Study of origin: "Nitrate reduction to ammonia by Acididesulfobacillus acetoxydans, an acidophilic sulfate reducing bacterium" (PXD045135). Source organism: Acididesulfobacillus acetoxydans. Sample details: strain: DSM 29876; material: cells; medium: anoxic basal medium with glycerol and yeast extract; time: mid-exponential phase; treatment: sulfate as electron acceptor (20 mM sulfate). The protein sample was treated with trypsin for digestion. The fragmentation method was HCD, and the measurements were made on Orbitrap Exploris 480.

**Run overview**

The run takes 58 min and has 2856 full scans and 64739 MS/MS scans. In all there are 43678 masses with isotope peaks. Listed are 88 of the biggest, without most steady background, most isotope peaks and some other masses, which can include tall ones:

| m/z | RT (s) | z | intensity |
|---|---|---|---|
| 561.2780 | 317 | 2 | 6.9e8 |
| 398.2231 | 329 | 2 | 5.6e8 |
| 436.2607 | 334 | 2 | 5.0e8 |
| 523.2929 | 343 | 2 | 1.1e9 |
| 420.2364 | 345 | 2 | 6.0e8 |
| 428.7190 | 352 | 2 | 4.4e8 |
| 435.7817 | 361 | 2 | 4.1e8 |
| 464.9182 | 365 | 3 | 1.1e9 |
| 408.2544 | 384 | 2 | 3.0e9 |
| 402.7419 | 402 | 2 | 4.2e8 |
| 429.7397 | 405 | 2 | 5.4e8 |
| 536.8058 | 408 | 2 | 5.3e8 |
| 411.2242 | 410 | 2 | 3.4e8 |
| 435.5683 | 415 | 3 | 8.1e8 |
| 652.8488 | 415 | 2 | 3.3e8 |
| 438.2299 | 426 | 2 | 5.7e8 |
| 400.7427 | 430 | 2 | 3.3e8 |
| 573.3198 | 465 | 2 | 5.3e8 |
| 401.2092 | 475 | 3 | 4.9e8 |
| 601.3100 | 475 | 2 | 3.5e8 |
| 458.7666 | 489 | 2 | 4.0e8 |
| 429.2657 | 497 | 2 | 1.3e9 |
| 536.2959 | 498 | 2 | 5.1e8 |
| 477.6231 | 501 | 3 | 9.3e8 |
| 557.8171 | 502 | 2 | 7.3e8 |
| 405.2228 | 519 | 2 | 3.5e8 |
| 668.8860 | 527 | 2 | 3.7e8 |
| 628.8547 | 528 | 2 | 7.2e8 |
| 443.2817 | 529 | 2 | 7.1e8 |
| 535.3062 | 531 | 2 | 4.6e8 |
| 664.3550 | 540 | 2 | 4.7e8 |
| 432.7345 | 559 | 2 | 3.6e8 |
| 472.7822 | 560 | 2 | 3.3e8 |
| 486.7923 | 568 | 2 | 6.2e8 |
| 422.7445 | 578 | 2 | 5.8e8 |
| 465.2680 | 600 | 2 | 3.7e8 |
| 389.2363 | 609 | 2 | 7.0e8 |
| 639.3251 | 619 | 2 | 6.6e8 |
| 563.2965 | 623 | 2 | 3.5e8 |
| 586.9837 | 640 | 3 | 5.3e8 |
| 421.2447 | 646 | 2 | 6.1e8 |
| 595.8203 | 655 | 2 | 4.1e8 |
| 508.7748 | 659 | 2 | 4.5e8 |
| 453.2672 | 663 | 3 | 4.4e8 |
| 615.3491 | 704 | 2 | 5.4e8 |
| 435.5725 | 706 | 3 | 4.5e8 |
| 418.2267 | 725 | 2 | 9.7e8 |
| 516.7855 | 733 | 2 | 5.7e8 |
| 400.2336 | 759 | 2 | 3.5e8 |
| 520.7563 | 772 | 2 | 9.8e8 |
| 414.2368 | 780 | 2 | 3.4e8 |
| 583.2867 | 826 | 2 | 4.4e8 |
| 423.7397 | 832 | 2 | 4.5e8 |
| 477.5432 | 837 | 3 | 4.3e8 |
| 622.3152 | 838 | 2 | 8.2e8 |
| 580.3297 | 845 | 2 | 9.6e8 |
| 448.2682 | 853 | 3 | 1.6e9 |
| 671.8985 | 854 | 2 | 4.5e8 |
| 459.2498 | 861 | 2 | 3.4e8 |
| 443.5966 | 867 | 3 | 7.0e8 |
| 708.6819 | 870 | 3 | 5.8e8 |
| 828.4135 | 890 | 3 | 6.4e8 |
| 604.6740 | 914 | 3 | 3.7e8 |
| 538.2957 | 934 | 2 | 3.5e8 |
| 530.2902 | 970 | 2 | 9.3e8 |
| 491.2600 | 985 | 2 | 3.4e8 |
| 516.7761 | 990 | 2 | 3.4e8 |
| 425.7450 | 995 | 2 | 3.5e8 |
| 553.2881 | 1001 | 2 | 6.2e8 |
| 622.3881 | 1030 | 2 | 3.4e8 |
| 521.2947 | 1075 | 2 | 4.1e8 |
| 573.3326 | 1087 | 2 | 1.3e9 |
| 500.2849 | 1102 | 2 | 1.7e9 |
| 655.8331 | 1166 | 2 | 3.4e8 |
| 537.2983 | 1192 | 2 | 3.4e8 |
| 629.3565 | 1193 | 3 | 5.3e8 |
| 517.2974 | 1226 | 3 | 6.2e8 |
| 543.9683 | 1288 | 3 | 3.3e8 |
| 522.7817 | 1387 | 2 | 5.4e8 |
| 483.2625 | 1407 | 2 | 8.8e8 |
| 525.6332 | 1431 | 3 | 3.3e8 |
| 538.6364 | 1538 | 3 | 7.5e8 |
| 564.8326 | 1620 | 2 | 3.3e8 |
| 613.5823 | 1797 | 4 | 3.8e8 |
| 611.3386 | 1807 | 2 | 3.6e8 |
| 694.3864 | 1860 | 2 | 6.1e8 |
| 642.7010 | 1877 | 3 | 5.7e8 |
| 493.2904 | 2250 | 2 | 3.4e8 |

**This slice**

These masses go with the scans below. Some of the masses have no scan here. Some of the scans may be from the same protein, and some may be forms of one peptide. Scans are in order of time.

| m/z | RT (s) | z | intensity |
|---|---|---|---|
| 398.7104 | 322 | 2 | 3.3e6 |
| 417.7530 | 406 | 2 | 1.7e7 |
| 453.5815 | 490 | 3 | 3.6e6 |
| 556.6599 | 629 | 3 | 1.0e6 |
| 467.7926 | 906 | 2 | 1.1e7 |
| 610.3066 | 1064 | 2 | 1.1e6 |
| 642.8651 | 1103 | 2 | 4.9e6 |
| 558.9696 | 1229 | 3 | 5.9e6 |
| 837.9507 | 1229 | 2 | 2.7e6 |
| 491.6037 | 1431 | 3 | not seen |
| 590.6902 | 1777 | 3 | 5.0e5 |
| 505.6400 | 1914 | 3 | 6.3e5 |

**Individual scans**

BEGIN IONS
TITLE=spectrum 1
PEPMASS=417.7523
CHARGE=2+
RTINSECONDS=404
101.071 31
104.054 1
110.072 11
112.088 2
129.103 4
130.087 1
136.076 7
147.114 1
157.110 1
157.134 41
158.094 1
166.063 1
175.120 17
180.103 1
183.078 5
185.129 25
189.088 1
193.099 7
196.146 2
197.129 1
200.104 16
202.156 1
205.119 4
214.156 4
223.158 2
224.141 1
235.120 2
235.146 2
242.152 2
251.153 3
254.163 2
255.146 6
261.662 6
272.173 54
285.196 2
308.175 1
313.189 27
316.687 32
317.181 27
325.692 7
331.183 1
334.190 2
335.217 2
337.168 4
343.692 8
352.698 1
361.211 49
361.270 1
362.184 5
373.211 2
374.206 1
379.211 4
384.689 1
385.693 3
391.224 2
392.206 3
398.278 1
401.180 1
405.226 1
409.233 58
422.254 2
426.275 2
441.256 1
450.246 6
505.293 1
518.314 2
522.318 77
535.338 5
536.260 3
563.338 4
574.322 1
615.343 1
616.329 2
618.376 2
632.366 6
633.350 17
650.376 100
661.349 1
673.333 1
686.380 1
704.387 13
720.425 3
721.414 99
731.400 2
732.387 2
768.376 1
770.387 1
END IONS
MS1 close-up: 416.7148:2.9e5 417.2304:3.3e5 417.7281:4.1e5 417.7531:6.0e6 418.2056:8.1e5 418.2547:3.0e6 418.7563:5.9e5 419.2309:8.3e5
Matched peaks: 175.120 y1+ | 272.173 y2+ | 409.233 y3+ | 522.318 y4+ | 261.662 y4++ | 650.376 y5+ | 325.692 y5++ | 721.414 y6+ | 361.211 y6++ | 185.129 b2+ | 313.189 b3+ | 426.275 b4+ | 563.338 b5+ | 157.110 y1-H2O+ | 158.094 y1-NH3+ | 254.163 y2-H2O+ | 255.146 y2-NH3+ | 391.224 y3-H2O+ | 392.206 y3-NH3+ | 505.293 y4-NH3+ | 633.350 y5-NH3+ | 317.181 y5-NH3++ | 704.387 y6-NH3+ | 352.698 y6-NH3++ | 157.134 a2+ | 285.196 a3+ | 398.278 a4+ | 535.338 a5+ | 200.104 int. AQ | 214.156 int. QI-CO | 223.158 int. IH-CO | 235.120 int. HP | 242.152 int. QI | 251.153 int. IH | 379.211 int. QIH | 450.246 int. AQIH | 101.071 imm. Q | 110.072 imm. H | 112.088 imm. R-NH3
Assignment: IAQIHPR (confidence 99%)
From: Aminotransferase class I and II (DEACI_2848, A0A8S0Y3K8)

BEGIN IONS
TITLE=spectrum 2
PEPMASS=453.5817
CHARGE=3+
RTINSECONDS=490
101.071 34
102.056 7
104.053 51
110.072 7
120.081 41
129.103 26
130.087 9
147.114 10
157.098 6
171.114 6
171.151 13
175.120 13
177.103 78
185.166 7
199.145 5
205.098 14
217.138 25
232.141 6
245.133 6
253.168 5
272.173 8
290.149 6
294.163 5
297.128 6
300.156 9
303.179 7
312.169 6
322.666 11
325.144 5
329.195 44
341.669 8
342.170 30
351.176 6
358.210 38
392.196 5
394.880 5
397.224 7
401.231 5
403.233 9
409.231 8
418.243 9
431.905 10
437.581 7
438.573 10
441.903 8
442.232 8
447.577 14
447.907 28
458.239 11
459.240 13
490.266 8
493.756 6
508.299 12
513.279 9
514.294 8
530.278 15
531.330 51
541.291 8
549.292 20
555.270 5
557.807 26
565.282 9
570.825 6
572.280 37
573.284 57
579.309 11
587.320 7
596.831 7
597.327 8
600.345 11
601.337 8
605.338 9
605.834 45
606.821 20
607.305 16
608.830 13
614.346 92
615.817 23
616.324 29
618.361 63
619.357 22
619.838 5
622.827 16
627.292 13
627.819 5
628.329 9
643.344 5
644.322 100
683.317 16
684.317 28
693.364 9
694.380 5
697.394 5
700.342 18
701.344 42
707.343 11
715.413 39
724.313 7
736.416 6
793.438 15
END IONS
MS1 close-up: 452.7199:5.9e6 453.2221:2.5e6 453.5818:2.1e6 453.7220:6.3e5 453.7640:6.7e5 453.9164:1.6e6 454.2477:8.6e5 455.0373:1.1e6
Matched peaks: 147.114 y1+ | 418.243 y3+ | 531.330 y4+ | 618.361 y5+ | 715.413 y6+ | 358.210 y6++ | 557.807 y9++ | 614.346 y10++ | 245.133 b2+ | 401.231 b3+ | 530.278 b4+ | 644.322 b5+ | 322.666 b5++ | 606.821 b10++ | 129.103 y1-H2O+ | 130.087 y1-NH3+ | 514.294 y4-NH3+ | 600.345 y5-H2O+ | 601.337 y5-NH3+ | 697.394 y6-H2O+ | 605.338 y10-H2O++ | 605.834 y10-NH3++ | 627.292 b5-NH3+ | 217.138 a2+ | 616.324 a5+ | 447.577 parent-H2O+++ | 447.907 parent-NH3+++ | 513.279 int. LREN | 102.056 imm. E | 104.053 imm. M
Assignment: MLRENPSLRDK (confidence 99%)
From: Aminotransferase class I and II (DEACI_2848, A0A8S0Y3K8)
Likely co-fragmented peptide: GFQNEPGR, charge 2, m/z 452.72; its peaks: 175.120 y1+ | 205.098 b2+ | 232.141 y2+ | 329.195 y3+ | 458.239 y4+ | 572.280 y5+ | 700.342 y6+

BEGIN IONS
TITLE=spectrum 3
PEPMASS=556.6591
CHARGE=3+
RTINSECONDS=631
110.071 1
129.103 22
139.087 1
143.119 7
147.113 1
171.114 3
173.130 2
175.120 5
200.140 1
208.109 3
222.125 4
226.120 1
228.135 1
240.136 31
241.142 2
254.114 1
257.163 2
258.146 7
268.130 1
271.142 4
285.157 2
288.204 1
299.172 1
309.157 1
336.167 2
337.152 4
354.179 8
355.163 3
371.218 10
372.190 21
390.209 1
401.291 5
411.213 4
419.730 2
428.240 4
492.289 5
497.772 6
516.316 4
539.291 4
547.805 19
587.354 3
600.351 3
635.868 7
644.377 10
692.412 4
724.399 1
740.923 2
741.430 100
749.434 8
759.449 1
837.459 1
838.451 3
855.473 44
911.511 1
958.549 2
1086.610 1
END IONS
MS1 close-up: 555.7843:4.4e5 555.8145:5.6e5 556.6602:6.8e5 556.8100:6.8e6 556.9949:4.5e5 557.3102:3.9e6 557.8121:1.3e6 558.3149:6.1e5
Matched peaks: 147.113 y1+ | 759.449 y6+ | 958.549 y8+ | 1086.610 y9+ | 600.351 y10++ | 635.868 y11++ | 692.412 y12++ | 749.434 y13++ | 171.114 b2+ | 285.157 b3+ | 129.103 y1-H2O+ | 740.923 y13-NH3++ | 268.130 b3-NH3+ | 143.119 a2+ | 257.163 a3+ | 299.172 int. NLA
Assignment: AVNLALQAQKEQARK (confidence 99%)
From: ABC-type sugar transport system, periplasmic component (DEACI_0325, A0A8S0W1Q1)

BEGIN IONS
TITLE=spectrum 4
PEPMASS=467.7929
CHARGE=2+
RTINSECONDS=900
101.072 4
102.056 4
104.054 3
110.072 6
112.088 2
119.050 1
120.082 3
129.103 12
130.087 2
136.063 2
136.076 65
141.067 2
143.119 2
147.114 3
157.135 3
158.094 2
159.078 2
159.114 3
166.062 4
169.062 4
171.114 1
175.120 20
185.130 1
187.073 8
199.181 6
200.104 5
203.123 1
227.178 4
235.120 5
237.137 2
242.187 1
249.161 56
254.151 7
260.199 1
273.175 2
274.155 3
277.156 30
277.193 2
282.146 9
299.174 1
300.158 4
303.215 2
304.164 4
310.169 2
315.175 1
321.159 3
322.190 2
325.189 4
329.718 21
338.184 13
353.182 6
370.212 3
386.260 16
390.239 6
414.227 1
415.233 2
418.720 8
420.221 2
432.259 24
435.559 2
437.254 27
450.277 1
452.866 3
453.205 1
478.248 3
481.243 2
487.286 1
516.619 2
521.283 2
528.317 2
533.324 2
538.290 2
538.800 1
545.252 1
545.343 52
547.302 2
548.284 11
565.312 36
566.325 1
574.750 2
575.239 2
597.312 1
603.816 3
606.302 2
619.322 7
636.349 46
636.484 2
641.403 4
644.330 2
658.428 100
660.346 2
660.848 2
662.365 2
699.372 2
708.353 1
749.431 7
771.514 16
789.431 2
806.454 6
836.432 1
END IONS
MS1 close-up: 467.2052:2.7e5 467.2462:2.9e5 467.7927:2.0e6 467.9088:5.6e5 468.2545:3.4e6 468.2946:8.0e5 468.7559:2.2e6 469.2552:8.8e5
Matched peaks: 175.120 y1+ | 304.164 y2+ | 432.259 y3+ | 545.343 y4+ | 273.175 y4++ | 658.428 y5+ | 329.718 y5++ | 771.514 y6+ | 386.260 y6++ | 277.156 b2+ | 390.239 b3+ | 158.094 y1-NH3+ | 415.233 y3-NH3+ | 528.317 y4-NH3+ | 641.403 y5-NH3+ | 249.161 a2+ | 199.181 int. LL-CO | 227.178 int. LL | 242.187 int. LK | 102.056 imm. E | 112.088 imm. R-NH3 | 136.076 imm. Y
Assignment: YLLLKER (confidence 98%)
From: Aminotransferase class I and II (DEACI_2848, A0A8S0Y3K8)

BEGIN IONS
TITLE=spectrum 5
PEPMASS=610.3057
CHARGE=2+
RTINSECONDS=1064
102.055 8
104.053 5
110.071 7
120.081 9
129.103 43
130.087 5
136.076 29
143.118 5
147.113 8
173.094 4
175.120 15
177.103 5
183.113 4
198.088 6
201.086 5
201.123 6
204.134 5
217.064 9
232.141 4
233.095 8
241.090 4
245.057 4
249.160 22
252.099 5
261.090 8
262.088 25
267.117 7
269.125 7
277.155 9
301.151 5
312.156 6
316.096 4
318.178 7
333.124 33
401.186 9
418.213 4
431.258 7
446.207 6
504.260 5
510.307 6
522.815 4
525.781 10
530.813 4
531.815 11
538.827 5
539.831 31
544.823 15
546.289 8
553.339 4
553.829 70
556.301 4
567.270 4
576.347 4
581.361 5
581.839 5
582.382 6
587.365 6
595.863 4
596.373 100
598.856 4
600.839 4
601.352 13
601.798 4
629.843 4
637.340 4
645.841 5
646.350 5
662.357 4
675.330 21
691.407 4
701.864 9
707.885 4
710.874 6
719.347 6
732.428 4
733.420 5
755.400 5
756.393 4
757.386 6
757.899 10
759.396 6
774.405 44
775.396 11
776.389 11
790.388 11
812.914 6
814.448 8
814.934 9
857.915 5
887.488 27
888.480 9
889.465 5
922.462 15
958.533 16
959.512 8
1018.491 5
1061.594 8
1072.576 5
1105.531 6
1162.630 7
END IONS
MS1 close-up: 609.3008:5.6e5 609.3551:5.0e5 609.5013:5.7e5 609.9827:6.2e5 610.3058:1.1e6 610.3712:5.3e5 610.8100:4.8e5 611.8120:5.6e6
Matched peaks: 147.113 y1+ | 204.134 y2+ | 318.178 y3+ | 431.258 y4+ | 546.289 y5+ | 675.330 y6+ | 774.405 y7+ | 887.488 y8+ | 958.533 y9+ | 1072.576 y10+ | 262.088 b2+ | 333.124 b3+ | 446.207 b4+ | 129.103 y1-H2O+ | 130.087 y1-NH3+ | 301.151 y3-NH3+ | 756.393 y7-H2O+ | 757.386 y7-NH3+ | 198.088 b2-CH4SO+ | 245.057 b2-NH3+ | 269.125 b3-CH4SO+ | 316.096 b3-NH3+ | 418.213 a4+ | 601.798 parent-NH3++ | 102.055 imm. E | 104.053 imm. M
Assignment: M(+15.99)NAIVEDLNGK (confidence 99%)
From: Aminotransferase class I and II (DEACI_2848, A0A8S0Y3K8)

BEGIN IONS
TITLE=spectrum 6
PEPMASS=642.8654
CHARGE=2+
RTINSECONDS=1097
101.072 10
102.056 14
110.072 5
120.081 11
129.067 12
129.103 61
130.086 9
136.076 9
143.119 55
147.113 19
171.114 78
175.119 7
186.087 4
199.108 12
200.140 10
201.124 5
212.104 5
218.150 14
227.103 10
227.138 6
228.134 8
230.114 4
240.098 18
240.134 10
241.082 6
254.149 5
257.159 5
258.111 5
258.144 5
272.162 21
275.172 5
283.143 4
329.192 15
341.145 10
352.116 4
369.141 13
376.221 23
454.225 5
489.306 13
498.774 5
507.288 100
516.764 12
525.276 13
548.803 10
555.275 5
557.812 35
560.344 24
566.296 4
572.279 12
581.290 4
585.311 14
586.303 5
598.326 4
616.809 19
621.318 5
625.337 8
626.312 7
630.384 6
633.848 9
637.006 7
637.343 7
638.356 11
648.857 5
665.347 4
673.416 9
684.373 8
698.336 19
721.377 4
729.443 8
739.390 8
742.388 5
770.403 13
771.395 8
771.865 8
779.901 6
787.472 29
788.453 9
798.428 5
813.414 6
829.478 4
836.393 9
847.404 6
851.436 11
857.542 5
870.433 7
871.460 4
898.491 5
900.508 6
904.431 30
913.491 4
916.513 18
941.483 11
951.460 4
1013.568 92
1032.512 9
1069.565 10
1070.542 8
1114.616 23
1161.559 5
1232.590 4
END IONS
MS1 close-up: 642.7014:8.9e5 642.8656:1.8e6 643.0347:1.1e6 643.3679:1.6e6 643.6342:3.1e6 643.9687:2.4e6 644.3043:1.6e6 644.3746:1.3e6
Matched peaks: 147.113 y1+ | 275.172 y2+ | 376.221 y3+ | 489.306 y4+ | 560.344 y5+ | 787.472 y7+ | 916.513 y8+ | 1013.568 y9+ | 507.288 y9++ | 1114.616 y10+ | 557.812 y10++ | 171.114 b2+ | 272.162 b3+ | 129.103 y1-H2O+ | 130.086 y1-NH3+ | 258.144 y2-NH3+ | 498.774 y9-NH3++ | 548.803 y10-H2O++ | 254.149 b3-H2O+ | 143.119 a2+ | 199.108 int. TP | 200.140 int. NL-CO | 201.124 int. VT | 212.104 int. TQ-H2O | 227.103 int. PE | 228.134 int. NL | 230.114 int. TQ | 341.145 int. PEN | 638.356 int. PENLAI | 101.072 imm. Q | 102.056 imm. E
Assignment: AVTPENLAITQK (confidence 99%)
From: ABC-type sugar transport system, periplasmic component (DEACI_0325, A0A8S0W1Q1)

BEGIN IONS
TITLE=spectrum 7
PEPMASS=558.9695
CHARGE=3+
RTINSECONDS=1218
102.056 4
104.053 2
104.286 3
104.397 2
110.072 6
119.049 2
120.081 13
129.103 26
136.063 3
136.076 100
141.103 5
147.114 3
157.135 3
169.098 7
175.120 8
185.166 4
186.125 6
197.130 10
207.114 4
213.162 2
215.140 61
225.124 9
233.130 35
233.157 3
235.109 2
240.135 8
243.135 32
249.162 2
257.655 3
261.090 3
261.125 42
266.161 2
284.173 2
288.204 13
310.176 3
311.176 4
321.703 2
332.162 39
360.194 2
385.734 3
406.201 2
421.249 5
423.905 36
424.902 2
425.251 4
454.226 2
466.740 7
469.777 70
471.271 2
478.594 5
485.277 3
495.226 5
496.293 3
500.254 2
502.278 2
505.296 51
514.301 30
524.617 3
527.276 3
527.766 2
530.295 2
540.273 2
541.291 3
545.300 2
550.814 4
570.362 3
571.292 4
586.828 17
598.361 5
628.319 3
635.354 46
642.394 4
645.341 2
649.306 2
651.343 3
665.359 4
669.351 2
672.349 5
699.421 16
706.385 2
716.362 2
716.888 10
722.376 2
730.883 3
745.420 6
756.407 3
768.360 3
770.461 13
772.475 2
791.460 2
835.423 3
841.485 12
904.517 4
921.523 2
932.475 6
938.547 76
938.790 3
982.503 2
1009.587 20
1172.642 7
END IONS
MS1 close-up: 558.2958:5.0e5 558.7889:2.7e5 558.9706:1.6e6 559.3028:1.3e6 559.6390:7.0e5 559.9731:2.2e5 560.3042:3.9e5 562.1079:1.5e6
Matched peaks: 175.120 y1+ | 288.204 y2+ | 514.301 y4+ | 257.655 y4++ | 642.394 y5+ | 321.703 y5++ | 699.421 y6+ | 770.461 y7+ | 385.734 y7++ | 841.485 y8+ | 421.249 y8++ | 938.547 y9+ | 469.777 y9++ | 1009.587 y10+ | 505.296 y10++ | 1172.642 y11+ | 586.828 y11++ | 635.354 y12++ | 423.905 y12+++ | 716.888 y13++ | 243.135 b2+ | 406.201 b3+ | 496.293 y4-H2O+ | 921.523 y9-NH3+ | 225.124 b2-H2O+ | 102.056 a1+ | 215.140 a2+ | 141.103 int. AP-CO | 169.098 int. AP | 186.125 int. GK | 207.114 int. YA-CO | 233.130 int. YP-CO | 235.109 int. YA | 240.135 int. APA | 261.125 int. YP | 311.176 int. APAA | 332.162 int. PYA | 425.251 int. PAAGK | 495.226 int. YPYA | 500.254 int. PYAPA | 571.292 int. PYAPAA | 136.076 imm. Y
Assignment: ELYPYAPAAGKPELR (confidence 99%)
From: Aminotransferase class I and II (DEACI_2848, A0A8S0Y3K8)

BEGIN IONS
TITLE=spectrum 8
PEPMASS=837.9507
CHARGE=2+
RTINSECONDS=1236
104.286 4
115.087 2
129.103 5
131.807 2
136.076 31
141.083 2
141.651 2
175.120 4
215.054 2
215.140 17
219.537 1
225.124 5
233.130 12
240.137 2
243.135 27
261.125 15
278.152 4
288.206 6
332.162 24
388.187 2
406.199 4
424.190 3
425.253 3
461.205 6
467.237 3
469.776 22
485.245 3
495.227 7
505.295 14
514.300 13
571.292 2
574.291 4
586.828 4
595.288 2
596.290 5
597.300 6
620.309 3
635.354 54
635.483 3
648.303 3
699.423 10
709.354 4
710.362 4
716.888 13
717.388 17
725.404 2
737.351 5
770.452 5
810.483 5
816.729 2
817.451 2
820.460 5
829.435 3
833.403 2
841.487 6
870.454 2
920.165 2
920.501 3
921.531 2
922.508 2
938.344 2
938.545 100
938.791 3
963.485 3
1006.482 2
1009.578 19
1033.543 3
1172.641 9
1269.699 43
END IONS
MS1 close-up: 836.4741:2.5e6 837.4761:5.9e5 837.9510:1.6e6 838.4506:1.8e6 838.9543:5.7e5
The same neutral mass as scan 7, at another charge and at about the same time. The peaks in common include scan 7's y9+, y9++, y10+, y10++, y11+, y11++, y12++ and y13++.
Matched peaks: 175.120 y1+ | 288.206 y2+ | 514.300 y4+ | 699.423 y6+ | 770.452 y7+ | 841.487 y8+ | 938.545 y9+ | 469.776 y9++ | 1009.578 y10+ | 505.295 y10++ | 1172.641 y11+ | 586.828 y11++ | 1269.699 y12+ | 635.354 y12++ | 716.888 y13++ | 243.135 b2+ | 406.199 b3+ | 737.351 b6+ | 921.531 y9-NH3+ | 225.124 b2-H2O+ | 388.187 b3-H2O+ | 485.245 b4-H2O+ | 648.303 b5-H2O+ | 215.140 a2+ | 709.354 a6+ | 829.435 parent-NH3++ | 233.130 int. YP-CO | 240.137 int. APA | 261.125 int. YP | 332.162 int. PYA | 424.190 int. YPY | 425.253 int. PAAGK | 495.227 int. YPYA | 571.292 int. PYAPAA | 136.076 imm. Y | 717.388 y13++ 13C
Assignment: ELYPYAPAAGKPELR (confidence 99%)
From: Aminotransferase class I and II (DEACI_2848, A0A8S0Y3K8)

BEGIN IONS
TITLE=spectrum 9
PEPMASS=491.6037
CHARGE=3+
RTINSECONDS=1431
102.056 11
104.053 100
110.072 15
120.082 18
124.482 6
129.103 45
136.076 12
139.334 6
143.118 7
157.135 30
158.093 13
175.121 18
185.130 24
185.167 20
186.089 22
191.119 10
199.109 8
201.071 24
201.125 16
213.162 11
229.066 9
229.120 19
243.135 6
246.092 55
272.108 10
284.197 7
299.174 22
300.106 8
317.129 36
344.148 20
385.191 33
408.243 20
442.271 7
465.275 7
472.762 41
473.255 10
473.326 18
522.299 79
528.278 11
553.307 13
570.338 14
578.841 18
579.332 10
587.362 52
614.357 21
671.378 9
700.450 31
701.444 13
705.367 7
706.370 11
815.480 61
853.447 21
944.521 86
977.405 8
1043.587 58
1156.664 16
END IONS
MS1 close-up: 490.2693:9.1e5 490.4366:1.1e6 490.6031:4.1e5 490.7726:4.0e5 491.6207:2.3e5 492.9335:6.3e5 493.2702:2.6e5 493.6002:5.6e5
Matched peaks: 175.121 y1+ | 473.326 y4+ | 587.362 y5+ | 700.450 y6+ | 815.480 y7+ | 408.243 y7++ | 944.521 y8+ | 472.762 y8++ | 1043.587 y9+ | 522.299 y9++ | 1156.664 y10+ | 578.841 y10++ | 614.357 y11++ | 671.378 y12++ | 246.092 b2+ | 317.129 b3+ | 158.093 y1-NH3+ | 570.338 y5-NH3+ | 229.066 b2-NH3+ | 300.106 b3-NH3+ | 157.135 int. AI-CO | 185.130 int. AI | 185.167 int. IV-CO | 186.089 int. NA | 201.125 int. VE-CO | 213.162 int. IV | 229.120 int. VE | 284.197 int. AIV | 299.174 int. NAI | 344.148 int. VED | 102.056 imm. E | 104.053 imm. M
Assignment: MNAIVEDLNGKIR (confidence 99%)
From: Aminotransferase class I and II (DEACI_2848, A0A8S0Y3K8)

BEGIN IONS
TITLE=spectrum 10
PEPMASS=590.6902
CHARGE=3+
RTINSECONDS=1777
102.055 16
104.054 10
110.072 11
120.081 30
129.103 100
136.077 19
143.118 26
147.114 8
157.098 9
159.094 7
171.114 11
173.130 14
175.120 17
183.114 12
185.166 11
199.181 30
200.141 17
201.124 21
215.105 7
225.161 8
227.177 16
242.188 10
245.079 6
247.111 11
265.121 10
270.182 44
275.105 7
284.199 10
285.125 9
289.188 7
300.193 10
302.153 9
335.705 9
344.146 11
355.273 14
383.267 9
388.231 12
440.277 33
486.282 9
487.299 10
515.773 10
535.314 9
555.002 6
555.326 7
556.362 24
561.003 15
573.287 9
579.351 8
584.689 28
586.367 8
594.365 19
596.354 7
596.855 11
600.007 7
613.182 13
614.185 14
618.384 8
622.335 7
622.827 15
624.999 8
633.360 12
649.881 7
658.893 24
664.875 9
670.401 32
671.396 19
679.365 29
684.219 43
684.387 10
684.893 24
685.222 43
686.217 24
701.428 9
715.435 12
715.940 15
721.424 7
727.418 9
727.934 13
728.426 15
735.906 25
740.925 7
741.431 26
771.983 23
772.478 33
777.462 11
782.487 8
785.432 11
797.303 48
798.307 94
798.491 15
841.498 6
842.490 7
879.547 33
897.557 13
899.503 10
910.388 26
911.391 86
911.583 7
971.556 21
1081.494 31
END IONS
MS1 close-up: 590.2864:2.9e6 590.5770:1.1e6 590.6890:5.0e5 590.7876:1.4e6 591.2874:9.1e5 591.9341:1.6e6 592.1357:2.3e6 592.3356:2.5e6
Matched peaks: 175.120 y1+ | 556.362 y5+ | 670.401 y6+ | 335.705 y6++ | 798.491 y7+ | 911.583 y8+ | 594.365 y10++ | 658.893 y11++ | 715.435 y12++ | 771.983 y13++ | 684.893 b12++ | 649.881 y11-H2O++ | 841.498 b7-H2O+ | 200.141 a2+ | 584.689 parent-H2O+++ | 102.055 imm. E | 136.077 imm. Y | 715.940 y12++ 13C | 772.478 y13++ 13C
Assignment: QVLLEYLLKNPGKVR (confidence 90%)
From: ABC-type sugar transport system, periplasmic component (DEACI_0325, A0A8S0W1Q1)

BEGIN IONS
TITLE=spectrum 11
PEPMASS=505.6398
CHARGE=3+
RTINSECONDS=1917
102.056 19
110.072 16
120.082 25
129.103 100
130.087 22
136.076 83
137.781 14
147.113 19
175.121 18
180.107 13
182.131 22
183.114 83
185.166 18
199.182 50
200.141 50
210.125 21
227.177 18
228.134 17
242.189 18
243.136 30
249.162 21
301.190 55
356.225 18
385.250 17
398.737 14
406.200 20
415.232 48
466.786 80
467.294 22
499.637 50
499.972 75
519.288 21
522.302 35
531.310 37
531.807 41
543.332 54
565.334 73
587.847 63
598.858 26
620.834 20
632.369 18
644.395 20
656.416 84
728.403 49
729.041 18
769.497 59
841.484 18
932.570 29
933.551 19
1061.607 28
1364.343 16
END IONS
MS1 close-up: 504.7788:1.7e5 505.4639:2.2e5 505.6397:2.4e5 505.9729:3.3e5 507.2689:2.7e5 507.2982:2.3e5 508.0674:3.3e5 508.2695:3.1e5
Compared with scan 10, this peptide measures about 255.15 Da lighter. Moved by the same mass, divided by the ion's charge: scan 10's y7+ to 543.332 (y5+ here), y8+ to 656.416 (y6+ here), y10++ to 466.786 (y8++ here), y11++ to 531.310 (y9++ here), y12++ to 587.847 (y10++ here).
Matched peaks: 147.113 y1+ | 301.190 y3+ | 415.232 y4+ | 543.332 y5+ | 656.416 y6+ | 769.497 y7+ | 385.250 y7++ | 932.570 y8+ | 466.786 y8++ | 1061.607 y9+ | 531.310 y9++ | 587.847 y10++ | 644.395 y11++ | 228.134 b2+ | 129.103 y1-H2O+ | 130.087 y1-NH3+ | 522.302 y9-H2O++ | 210.125 b2-H2O+ | 565.334 b5-H2O+ | 728.403 b6-H2O+ | 841.484 b7-H2O+ | 598.858 b10-H2O++ | 200.141 a2+ | 499.637 parent-H2O+++ | 499.972 parent-NH3+++ | 199.182 int. LL-CO | 227.177 int. LL | 242.189 int. LK | 243.136 int. LE | 406.200 int. LEY | 519.288 int. LLEY | 102.056 imm. E | 136.076 imm. Y | 531.807 y9++ 13C
Assignment: QVLLEYLLKNPGK (confidence 99%)
From: ABC-type sugar transport system, periplasmic component (DEACI_0325, A0A8S0W1Q1)

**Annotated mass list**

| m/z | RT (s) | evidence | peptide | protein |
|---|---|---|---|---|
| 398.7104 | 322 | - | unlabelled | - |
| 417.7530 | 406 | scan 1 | IAQIHPR | Aminotransferase class I and II (A0A8S0Y3K8) |
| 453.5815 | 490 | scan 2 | MLRENPSLRDK | Aminotransferase class I and II (A0A8S0Y3K8) |
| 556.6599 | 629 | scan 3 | AVNLALQAQKEQARK | ABC-type sugar transport system, periplasmic component (A0A8S0W1Q1) |
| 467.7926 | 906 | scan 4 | YLLLKER | Aminotransferase class I and II (A0A8S0Y3K8) |
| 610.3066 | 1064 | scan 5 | M(+15.99)NAIVEDLNGK | Aminotransferase class I and II (A0A8S0Y3K8) |
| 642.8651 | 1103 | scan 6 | AVTPENLAITQK | ABC-type sugar transport system, periplasmic component (A0A8S0W1Q1) |
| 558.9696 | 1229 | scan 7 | ELYPYAPAAGKPELR | Aminotransferase class I and II (A0A8S0Y3K8) |
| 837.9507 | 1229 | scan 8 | ELYPYAPAAGKPELR | Aminotransferase class I and II (A0A8S0Y3K8) |
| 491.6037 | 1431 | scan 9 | MNAIVEDLNGKIR | Aminotransferase class I and II (A0A8S0Y3K8) |
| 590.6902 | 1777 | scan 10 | QVLLEYLLKNPGKVR | ABC-type sugar transport system, periplasmic component (A0A8S0W1Q1) |
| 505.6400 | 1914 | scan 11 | QVLLEYLLKNPGK | ABC-type sugar transport system, periplasmic component (A0A8S0W1Q1) |

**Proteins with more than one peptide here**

- Scans 1, 2, 4, 5, 7, 8 and 9: 6 peptides of Aminotransferase class I and II (DEACI_2848, A0A8S0Y3K8). These scans cover residues 42-54, 121-135, 142-152, 295-301 and 377-383 of its 474 residues.
- Scans 3, 6, 10 and 11: 4 peptides of ABC-type sugar transport system, periplasmic component (DEACI_0325, A0A8S0W1Q1). These scans cover residues 216-230, 326-337 and 342-356 of its 489 residues.